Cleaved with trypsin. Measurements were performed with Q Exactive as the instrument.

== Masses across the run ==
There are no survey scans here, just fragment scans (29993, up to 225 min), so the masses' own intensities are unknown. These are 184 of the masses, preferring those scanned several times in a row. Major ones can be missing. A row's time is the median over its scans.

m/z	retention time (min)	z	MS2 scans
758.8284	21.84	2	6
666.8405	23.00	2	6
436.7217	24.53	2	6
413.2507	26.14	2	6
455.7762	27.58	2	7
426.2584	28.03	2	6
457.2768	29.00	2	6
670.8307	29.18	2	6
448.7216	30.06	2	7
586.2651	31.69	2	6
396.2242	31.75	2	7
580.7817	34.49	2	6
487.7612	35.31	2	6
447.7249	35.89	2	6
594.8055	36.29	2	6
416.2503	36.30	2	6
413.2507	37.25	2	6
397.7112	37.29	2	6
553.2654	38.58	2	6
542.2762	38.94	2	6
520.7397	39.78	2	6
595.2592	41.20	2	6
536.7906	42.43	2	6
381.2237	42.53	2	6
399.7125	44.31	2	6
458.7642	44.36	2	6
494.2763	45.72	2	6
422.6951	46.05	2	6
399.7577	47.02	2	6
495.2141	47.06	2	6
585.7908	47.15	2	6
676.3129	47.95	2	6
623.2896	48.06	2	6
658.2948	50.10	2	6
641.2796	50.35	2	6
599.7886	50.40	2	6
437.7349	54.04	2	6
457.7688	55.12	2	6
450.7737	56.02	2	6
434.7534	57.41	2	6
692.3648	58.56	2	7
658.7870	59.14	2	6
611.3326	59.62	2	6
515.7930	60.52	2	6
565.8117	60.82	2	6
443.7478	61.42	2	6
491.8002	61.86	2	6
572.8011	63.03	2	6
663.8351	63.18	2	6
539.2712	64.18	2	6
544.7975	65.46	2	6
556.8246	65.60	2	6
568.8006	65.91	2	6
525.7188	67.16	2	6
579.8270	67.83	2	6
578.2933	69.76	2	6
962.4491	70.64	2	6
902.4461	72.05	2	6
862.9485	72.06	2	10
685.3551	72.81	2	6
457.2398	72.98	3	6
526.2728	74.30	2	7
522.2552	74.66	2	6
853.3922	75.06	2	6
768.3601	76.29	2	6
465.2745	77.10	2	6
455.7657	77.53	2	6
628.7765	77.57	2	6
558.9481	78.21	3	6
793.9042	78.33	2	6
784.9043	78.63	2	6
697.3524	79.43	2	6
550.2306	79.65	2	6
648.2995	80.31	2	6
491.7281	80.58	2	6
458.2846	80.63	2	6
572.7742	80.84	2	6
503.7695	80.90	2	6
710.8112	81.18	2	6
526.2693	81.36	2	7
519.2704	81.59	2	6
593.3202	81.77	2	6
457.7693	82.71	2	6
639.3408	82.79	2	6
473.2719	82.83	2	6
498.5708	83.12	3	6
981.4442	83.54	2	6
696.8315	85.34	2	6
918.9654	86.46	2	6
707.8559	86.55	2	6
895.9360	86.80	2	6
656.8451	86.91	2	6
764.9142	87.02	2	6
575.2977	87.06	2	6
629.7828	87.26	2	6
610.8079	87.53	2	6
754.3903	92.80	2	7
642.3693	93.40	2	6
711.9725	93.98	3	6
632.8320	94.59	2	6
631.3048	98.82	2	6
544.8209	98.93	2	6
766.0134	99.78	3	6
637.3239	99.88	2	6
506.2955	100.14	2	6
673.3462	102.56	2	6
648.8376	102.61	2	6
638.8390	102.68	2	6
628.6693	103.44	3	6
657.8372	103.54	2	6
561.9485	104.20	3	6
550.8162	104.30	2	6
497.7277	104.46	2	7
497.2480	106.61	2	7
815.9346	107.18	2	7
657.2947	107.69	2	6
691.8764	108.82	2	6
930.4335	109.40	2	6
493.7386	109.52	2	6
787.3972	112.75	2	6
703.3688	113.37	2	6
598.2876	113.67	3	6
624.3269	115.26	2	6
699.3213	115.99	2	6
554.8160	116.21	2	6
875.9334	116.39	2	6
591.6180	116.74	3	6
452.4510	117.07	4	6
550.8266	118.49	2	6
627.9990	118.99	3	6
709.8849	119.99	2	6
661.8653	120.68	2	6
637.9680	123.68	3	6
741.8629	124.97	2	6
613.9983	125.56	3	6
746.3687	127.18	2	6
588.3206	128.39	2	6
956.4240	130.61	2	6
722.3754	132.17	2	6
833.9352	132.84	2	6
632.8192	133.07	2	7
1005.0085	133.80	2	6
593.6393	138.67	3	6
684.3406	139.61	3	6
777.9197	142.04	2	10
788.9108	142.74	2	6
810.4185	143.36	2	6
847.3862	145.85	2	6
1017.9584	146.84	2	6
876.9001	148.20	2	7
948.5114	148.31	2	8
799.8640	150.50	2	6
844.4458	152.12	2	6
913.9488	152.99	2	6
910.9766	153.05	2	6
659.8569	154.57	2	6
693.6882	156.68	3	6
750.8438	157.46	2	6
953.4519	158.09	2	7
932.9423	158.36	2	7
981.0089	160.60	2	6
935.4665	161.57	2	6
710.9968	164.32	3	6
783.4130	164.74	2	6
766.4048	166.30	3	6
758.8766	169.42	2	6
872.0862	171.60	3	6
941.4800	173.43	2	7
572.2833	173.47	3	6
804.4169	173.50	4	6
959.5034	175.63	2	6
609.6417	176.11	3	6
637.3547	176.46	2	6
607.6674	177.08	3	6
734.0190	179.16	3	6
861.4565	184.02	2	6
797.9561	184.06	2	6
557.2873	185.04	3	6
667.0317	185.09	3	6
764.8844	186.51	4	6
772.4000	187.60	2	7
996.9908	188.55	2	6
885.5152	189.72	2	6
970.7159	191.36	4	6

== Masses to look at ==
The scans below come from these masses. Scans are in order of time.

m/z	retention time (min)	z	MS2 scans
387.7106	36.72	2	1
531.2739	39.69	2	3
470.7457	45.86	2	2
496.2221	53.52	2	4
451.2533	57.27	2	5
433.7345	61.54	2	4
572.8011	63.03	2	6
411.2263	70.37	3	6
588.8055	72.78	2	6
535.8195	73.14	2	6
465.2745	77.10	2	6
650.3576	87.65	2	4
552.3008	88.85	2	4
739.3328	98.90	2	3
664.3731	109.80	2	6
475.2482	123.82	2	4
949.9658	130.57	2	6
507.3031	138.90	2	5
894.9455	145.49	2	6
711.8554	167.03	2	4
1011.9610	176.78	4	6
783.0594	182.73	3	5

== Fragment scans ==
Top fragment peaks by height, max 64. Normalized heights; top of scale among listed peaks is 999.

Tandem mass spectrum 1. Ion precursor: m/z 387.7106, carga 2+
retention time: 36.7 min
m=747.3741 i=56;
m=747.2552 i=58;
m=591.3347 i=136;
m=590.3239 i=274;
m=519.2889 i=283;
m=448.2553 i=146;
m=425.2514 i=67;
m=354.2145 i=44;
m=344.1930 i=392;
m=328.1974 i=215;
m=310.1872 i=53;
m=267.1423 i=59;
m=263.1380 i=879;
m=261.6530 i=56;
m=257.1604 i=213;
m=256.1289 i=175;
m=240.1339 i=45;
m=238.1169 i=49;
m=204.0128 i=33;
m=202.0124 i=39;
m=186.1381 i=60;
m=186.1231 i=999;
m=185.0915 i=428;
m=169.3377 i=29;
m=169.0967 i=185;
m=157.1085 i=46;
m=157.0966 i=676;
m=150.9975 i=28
Likeliest peptide: SPAAGKPF
Match probability: 0.99
Alternatives: none in contention
Matched peaks:
263.1380: y2
448.2553: y4
519.2889: y5
590.3239: y6
344.1930: y7++
185.0915: b2
256.1289: b3
238.1169: b3-H2O
157.0966: a2
169.0967: PA internal
186.1231: GK internal
240.1339: PAA internal
257.1604: AGK internal
328.1974: AAGK internal
354.2145: AGKP internal
425.2514: PAAGK internal

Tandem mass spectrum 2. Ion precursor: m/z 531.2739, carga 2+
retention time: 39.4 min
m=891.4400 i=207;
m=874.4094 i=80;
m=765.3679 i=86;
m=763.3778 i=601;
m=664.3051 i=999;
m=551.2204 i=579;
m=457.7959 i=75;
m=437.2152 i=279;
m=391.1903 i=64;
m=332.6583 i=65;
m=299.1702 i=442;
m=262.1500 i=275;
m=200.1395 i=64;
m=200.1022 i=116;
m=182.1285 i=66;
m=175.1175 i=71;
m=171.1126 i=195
Likeliest peptide: VAQVLC(cam)ESR
Match probability: 0.99
Alternatives: none in contention
Matched peaks:
175.1175: y1
262.1500: y2
391.1903: y3
551.2204: y4
664.3051: y5
332.6583: y5++
763.3778: y6
891.4400: y7
171.1126: b2
299.1702: b3
874.4094: y7-NH3
437.2152: y7-H2O++
200.1022: AQ internal

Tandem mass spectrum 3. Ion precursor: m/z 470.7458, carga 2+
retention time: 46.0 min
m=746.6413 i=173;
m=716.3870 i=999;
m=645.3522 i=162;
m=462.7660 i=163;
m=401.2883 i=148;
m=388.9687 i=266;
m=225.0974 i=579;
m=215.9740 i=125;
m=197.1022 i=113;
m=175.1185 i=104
Likeliest peptide: SHAEEVIR
Match probability: 0.90
Alternatives: none in contention
Matched peaks:
175.1185: y1
645.3522: y5
716.3870: y6
225.0974: b2
197.1022: a2

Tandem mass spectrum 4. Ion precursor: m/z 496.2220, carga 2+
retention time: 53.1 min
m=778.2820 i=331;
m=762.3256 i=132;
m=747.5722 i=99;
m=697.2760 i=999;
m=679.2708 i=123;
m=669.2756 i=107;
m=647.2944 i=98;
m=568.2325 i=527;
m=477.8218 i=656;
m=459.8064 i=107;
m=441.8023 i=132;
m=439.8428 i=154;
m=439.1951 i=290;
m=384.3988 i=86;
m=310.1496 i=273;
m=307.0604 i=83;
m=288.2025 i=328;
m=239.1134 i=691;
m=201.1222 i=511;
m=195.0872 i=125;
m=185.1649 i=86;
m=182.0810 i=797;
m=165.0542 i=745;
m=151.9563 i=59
Likeliest peptide: THAEEELY
Match probability: 0.99
Alternatives: none in contention
Matched peaks:
182.0810: y1
239.1134: b2
310.1496: b3
439.1951: b4
568.2325: b5
697.2760: b6
679.2708: b6-H2O

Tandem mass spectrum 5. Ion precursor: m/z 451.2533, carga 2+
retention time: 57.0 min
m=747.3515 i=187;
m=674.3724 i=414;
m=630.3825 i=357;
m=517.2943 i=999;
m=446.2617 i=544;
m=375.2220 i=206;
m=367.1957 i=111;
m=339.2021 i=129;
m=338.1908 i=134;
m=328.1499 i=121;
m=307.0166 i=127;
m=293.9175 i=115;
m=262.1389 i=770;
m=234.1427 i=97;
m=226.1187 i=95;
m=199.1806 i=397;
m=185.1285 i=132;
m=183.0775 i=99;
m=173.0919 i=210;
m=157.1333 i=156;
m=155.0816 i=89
Likeliest peptide: EAALAAIDK
Match probability: 0.99
Alternatives: none in contention
Matched peaks:
262.1389: y2
375.2220: y3
446.2617: y4
517.2943: y5
630.3825: y6
183.0775: b2-H2O
367.1957: b4-H2O
173.0919: a2
157.1333: AL-CO internal
185.1285: AL internal

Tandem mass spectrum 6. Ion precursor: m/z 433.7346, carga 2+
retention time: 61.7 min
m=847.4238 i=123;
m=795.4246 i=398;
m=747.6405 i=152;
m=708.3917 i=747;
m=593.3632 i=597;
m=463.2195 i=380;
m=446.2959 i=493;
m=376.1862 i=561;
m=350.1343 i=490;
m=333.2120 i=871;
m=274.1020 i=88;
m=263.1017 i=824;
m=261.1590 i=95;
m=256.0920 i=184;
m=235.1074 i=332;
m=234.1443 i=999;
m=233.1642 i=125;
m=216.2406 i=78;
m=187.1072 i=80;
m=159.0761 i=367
Likeliest peptide: ASDFLVSK
Match probability: 0.99
Alternatives: none in contention
Matched peaks:
234.1443: y2
333.2120: y3
446.2959: y4
593.3632: y5
708.3917: y6
795.4246: y7
159.0761: b2
274.1020: b3
256.0920: b3-H2O
187.1072: VS internal
233.1642: FL-CO internal
235.1074: DF-CO internal
261.1590: FL internal
263.1017: DF internal
350.1343: SDF internal
376.1862: DFL internal
463.2195: SDFL internal

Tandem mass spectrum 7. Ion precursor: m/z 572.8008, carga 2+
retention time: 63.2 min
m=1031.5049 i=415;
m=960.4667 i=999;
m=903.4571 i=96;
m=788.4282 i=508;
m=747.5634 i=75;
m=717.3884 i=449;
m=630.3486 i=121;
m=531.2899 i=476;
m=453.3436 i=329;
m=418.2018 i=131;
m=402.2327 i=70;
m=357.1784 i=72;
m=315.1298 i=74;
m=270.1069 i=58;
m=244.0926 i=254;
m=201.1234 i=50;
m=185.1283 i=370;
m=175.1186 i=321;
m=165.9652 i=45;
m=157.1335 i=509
Likeliest peptide: LAGDASVLQDR
Match probability: 0.99
Alternatives: none in contention
Matched peaks:
175.1186: y1
418.2018: y3
531.2899: y4
630.3486: y5
717.3884: y6
788.4282: y7
903.4571: y8
960.4667: y9
1031.5049: y10
185.1283: b2
357.1784: b4
157.1335: a2
244.0926: QD internal
315.1298: AGDA internal

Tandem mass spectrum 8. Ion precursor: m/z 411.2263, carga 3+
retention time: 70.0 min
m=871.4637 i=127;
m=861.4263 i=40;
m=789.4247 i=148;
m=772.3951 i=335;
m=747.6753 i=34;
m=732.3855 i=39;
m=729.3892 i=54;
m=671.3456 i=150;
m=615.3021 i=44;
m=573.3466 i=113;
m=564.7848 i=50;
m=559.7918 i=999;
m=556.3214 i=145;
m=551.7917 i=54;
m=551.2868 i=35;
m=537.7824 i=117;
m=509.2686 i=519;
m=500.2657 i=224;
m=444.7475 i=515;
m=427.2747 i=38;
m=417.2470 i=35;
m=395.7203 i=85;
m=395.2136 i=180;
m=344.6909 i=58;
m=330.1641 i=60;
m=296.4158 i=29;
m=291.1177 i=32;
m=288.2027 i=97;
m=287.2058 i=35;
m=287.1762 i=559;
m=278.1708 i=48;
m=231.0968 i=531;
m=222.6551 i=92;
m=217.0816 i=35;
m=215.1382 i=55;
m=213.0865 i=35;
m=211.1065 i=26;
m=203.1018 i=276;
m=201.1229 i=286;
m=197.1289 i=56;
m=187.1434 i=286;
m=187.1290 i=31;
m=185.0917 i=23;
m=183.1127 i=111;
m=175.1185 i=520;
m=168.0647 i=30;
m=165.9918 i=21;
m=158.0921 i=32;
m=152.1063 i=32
Likeliest peptide: ITEVTDELRR
Match probability: 0.99
Alternatives: none in contention
Matched peaks:
175.1185: y1
222.6551: y3++
573.3466: y4
287.1762: y4++
344.6909: y5++
789.4247: y6
395.2136: y6++
444.7475: y7++
509.2686: y8++
559.7918: y9++
215.1382: b2
158.0921: y1-NH3
427.2747: y3-NH3
556.3214: y4-NH3
278.1708: y4-H2O++
671.3456: y5-NH3
772.3951: y6-NH3
871.4637: y7-NH3
500.2657: y8-H2O++
197.1289: b2-H2O
187.1434: a2
183.1127: VT-H2O internal
201.1229: VT internal
203.1018: TE-CO internal
213.0865: TE-H2O internal
217.0816: TD internal
231.0968: TE internal
330.1641: TEV internal

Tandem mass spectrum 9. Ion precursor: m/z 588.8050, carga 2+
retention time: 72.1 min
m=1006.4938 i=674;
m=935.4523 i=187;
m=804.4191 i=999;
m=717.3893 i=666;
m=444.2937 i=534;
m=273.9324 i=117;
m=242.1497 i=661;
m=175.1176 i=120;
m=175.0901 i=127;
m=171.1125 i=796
Likeliest peptide: AVAMSGTDGLVR
Match probability: 0.99
Alternatives: none in contention
Matched peaks:
175.1176: y1
444.2937: y4
717.3893: y7
804.4191: y8
935.4523: y9
1006.4938: y10
171.1125: b2
242.1497: b3

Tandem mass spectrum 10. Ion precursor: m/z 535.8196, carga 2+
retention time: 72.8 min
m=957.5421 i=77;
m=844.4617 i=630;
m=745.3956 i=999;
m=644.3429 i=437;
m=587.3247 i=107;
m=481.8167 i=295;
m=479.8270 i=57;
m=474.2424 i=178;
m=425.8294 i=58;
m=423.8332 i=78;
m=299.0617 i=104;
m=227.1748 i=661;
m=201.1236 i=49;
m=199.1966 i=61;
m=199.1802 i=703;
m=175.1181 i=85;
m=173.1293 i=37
Likeliest peptide: ILVTGIANNR
Match probability: 0.99
Alternatives: none in contention
Matched peaks:
175.1181: y1
474.2424: y4
587.3247: y5
644.3429: y6
745.3956: y7
844.4617: y8
957.5421: y9
227.1748: b2
199.1802: a2
173.1293: VT-CO internal
201.1236: VT internal

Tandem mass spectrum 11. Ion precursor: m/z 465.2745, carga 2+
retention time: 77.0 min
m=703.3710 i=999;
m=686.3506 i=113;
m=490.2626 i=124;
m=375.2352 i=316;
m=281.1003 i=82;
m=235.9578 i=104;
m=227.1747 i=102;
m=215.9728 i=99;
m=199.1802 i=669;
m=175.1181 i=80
Likeliest peptide: IINVDISR
Match probability: 0.99
Alternatives: none in contention
Matched peaks:
175.1181: y1
375.2352: y3
490.2626: y4
703.3710: y6
227.1747: b2
686.3506: y6-NH3
199.1802: a2

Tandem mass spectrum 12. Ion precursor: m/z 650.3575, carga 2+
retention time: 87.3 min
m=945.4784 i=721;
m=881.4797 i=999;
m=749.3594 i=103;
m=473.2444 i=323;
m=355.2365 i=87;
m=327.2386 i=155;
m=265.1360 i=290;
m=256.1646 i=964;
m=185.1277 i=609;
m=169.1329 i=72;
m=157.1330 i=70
Likeliest peptide: IAAVPVGEAM(ox)LGR
Match probability: 0.90
Alternatives: none in contention
Matched peaks:
749.3594: y7
945.4784: y9
473.2444: y9++
185.1277: b2
256.1646: b3
355.2365: b4
881.4797: y9-CH4SO
157.1330: a2
327.2386: a4

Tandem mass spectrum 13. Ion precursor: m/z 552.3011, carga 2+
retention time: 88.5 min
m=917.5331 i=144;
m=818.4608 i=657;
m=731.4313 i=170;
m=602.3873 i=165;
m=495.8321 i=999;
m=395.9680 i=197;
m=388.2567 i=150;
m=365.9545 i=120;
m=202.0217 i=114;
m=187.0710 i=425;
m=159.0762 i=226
Likeliest peptide: GEVSETIAGLK
Match probability: 0.99
Alternatives: none in contention
Matched peaks:
388.2567: y4
602.3873: y6
731.4313: y7
818.4608: y8
917.5331: y9
187.0710: b2
159.0762: a2

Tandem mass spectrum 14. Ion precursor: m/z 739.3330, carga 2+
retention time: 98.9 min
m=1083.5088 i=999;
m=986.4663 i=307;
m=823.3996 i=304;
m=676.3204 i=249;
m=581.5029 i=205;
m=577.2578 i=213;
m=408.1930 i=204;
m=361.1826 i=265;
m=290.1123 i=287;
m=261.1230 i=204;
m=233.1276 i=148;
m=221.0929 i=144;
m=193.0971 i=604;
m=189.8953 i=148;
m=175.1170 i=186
Likeliest peptide: GYSSPYFVTDADR
Match probability: 0.99
Alternatives: none in contention
Matched peaks:
175.1170: y1
361.1826: y3
577.2578: y5
676.3204: y6
823.3996: y7
986.4663: y8
1083.5088: y9
221.0929: b2
290.1123: b3-H2O
193.0971: a2
233.1276: PY-CO internal
261.1230: PY internal
408.1930: PYF internal

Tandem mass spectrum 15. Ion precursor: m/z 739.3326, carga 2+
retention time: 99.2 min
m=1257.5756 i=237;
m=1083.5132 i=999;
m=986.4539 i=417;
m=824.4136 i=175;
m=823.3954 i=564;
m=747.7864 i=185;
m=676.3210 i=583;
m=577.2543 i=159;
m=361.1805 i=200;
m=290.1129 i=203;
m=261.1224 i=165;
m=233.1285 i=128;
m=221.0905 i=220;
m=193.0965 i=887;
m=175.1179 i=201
Same precursor as scan 14 and at about the same time. The peaks in common include that scan's b2, y1, y3, y5, y6, y7, y8 and y9.
Likeliest peptide: GYSSPYFVTDADR
Match probability: 0.99
Alternatives: none in contention
Matched peaks:
175.1179: y1
361.1805: y3
577.2543: y5
676.3210: y6
823.3954: y7
986.4539: y8
1083.5132: y9
1257.5756: y11
221.0905: b2
290.1129: b3-H2O
193.0965: a2
233.1285: PY-CO internal
261.1224: PY internal

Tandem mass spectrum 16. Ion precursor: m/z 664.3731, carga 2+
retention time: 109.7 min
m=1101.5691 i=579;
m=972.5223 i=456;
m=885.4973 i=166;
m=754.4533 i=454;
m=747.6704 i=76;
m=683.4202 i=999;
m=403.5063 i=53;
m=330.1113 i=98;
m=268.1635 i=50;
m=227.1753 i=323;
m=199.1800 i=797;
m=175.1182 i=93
Likeliest peptide: LIESMAPGIIQR
Match probability: 0.99
Alternatives: none in contention
Matched peaks:
175.1182: y1
683.4202: y6
754.4533: y7
885.4973: y8
972.5223: y9
1101.5691: y10
227.1753: b2
199.1800: a2
268.1635: PGI internal

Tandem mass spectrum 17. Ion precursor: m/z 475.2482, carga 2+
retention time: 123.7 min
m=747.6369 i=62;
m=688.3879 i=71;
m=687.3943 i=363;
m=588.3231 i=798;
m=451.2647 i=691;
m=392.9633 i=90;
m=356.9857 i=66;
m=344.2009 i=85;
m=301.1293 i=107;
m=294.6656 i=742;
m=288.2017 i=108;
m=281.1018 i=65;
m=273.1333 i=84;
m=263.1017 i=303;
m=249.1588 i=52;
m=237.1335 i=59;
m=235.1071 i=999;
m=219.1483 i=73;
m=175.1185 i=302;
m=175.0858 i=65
Likeliest peptide: DFVHYLR
Match probability: 0.99
Alternatives: none in contention
Matched peaks:
175.1185: y1
288.2017: y2
451.2647: y3
588.3231: y4
294.6656: y4++
687.3943: y5
344.2009: y5++
263.1017: b2
235.1071: a2
237.1335: VH internal
273.1333: HY-CO internal
301.1293: HY internal

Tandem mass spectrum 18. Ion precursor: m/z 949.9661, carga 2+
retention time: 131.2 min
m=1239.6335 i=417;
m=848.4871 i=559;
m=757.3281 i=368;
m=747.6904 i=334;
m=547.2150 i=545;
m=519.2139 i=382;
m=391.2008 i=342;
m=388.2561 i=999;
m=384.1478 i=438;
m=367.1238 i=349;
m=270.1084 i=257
Likeliest peptide: PGDNYLNYNPSYIAAVK
Match probability: 0.90
Alternatives: none in contention
Matched peaks:
388.2561: y4
848.4871: y8
1239.6335: y11
270.1084: b3
384.1478: b4
547.2150: b5
367.1238: b4-NH3
391.2008: NYL internal

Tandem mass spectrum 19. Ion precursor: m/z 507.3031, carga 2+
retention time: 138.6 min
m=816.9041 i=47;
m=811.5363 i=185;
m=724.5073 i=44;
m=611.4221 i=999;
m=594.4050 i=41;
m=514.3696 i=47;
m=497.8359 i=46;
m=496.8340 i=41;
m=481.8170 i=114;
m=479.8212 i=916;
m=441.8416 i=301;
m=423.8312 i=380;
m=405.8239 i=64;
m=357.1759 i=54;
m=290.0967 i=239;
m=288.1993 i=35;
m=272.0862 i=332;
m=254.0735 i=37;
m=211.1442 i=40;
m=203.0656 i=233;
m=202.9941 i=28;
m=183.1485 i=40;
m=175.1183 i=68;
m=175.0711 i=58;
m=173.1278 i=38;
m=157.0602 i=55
Likeliest peptide: SDSLPLLLR
Match probability: 0.99
Alternatives: none in contention
Matched peaks:
175.1183: y1
288.1993: y2
514.3696: y4
611.4221: y5
724.5073: y6
811.5363: y7
203.0656: b2
290.0967: b3
272.0862: b3-H2O
175.0711: a2
183.1485: LP-CO internal
211.1442: LP internal

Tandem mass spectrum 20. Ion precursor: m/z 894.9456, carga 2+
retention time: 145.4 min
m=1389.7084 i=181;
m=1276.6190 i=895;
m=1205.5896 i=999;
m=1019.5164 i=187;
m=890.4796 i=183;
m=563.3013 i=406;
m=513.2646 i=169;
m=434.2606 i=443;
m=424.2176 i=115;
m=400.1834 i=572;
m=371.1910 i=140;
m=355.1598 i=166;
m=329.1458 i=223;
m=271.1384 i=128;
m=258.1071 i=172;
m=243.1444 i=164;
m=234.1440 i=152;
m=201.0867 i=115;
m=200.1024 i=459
Likeliest peptide: AAGAELAGEEDLVESISK
Match probability: 0.99
Alternatives: none in contention
Matched peaks:
234.1440: y2
434.2606: y4
563.3013: y5
890.4796: y8
1019.5164: y9
1205.5896: y11
1276.6190: y12
1389.7084: y13
200.1024: b3
271.1384: b4
400.1834: b5
513.2646: b6
243.1444: a4
201.0867: AE internal
258.1071: GAE internal
329.1458: AGAE internal
371.1910: GAEL internal

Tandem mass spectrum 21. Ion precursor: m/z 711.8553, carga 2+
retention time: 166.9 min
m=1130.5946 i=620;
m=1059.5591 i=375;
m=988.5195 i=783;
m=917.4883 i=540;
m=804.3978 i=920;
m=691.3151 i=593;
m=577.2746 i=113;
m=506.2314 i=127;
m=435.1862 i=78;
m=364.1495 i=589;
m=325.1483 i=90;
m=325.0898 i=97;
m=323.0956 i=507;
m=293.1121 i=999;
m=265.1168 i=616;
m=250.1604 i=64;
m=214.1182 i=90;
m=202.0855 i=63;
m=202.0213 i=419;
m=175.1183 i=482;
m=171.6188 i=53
Likeliest peptide: YEAAALLNACLDR
Match probability: 0.99
Alternatives: none in contention
Matched peaks:
175.1183: y1
577.2746: y5
691.3151: y6
804.3978: y7
988.5195: y9
1059.5591: y10
1130.5946: y11
293.1121: b2
364.1495: b3
435.1862: b4
265.1168: a2
214.1182: AAA internal

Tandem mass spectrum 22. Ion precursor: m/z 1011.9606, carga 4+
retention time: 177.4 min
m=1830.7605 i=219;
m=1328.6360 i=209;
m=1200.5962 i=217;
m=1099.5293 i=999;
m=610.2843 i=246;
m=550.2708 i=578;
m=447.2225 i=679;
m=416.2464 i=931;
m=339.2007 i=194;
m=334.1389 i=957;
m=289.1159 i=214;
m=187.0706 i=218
Likeliest peptide: N(deam)AFLYYPIQYEGQEC(cam)SNNIFYTGATPNQQSEPATK
Match probability: 0.60
Alternatives: none of these (prob. 0.40)
Matched peaks:
416.2464: y4
1099.5293: y10
550.2708: y10++
1328.6360: y13
187.0706: b2
334.1389: b3
447.2225: b4
610.2843: b5
339.2007: PIQ internal

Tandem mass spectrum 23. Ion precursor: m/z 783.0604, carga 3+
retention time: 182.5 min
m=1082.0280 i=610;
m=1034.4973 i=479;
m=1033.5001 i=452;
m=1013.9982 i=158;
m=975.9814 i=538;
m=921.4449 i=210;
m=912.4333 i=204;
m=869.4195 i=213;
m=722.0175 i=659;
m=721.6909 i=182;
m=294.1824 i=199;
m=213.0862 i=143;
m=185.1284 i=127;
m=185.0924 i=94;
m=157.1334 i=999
Likeliest peptide: AIPDPQSSGSMLLFRADRHAR and a sodium ion in place of a proton (+21.982 Da), position not fixed by the fragments
Match probability: 0.40
Alternatives: none of these (prob. 0.60)
Matched peaks:
975.9814: y17++
1033.5001: y18++
1082.0280: y19++
721.6909: y19+++
185.1284: b2
157.1334: a2
185.0924: PD-CO internal
213.0862: PD internal

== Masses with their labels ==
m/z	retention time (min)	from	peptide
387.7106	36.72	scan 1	SPAAGKPF
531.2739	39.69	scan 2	VAQVLC(cam)ESR
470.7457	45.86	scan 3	SHAEEVIR
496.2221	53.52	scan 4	THAEEELY
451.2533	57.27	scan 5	EAALAAIDK
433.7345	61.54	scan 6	ASDFLVSK
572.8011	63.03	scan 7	LAGDASVLQDR
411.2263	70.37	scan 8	ITEVTDELRR
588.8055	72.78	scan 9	AVAMSGTDGLVR
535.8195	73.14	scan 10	ILVTGIANNR
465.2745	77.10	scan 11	IINVDISR
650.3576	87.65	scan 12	IAAVPVGEAM(ox)LGR
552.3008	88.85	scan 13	GEVSETIAGLK
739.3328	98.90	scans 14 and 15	GYSSPYFVTDADR
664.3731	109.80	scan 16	LIESMAPGIIQR
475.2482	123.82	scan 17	DFVHYLR
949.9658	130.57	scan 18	PGDNYLNYNPSYIAAVK
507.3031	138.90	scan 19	SDSLPLLLR
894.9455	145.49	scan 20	AAGAELAGEEDLVESISK
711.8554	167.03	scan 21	YEAAALLNACLDR
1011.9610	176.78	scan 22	N(deam)AFLYYPIQYEGQEC(cam)SNNIFYTGATPNQQSEPATK (uncertain)
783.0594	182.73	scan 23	AIPDPQSSGSMLLFRADRHAR and a sodium ion in place of a proton (+21.982 Da), position not fixed by the fragments (only a guess)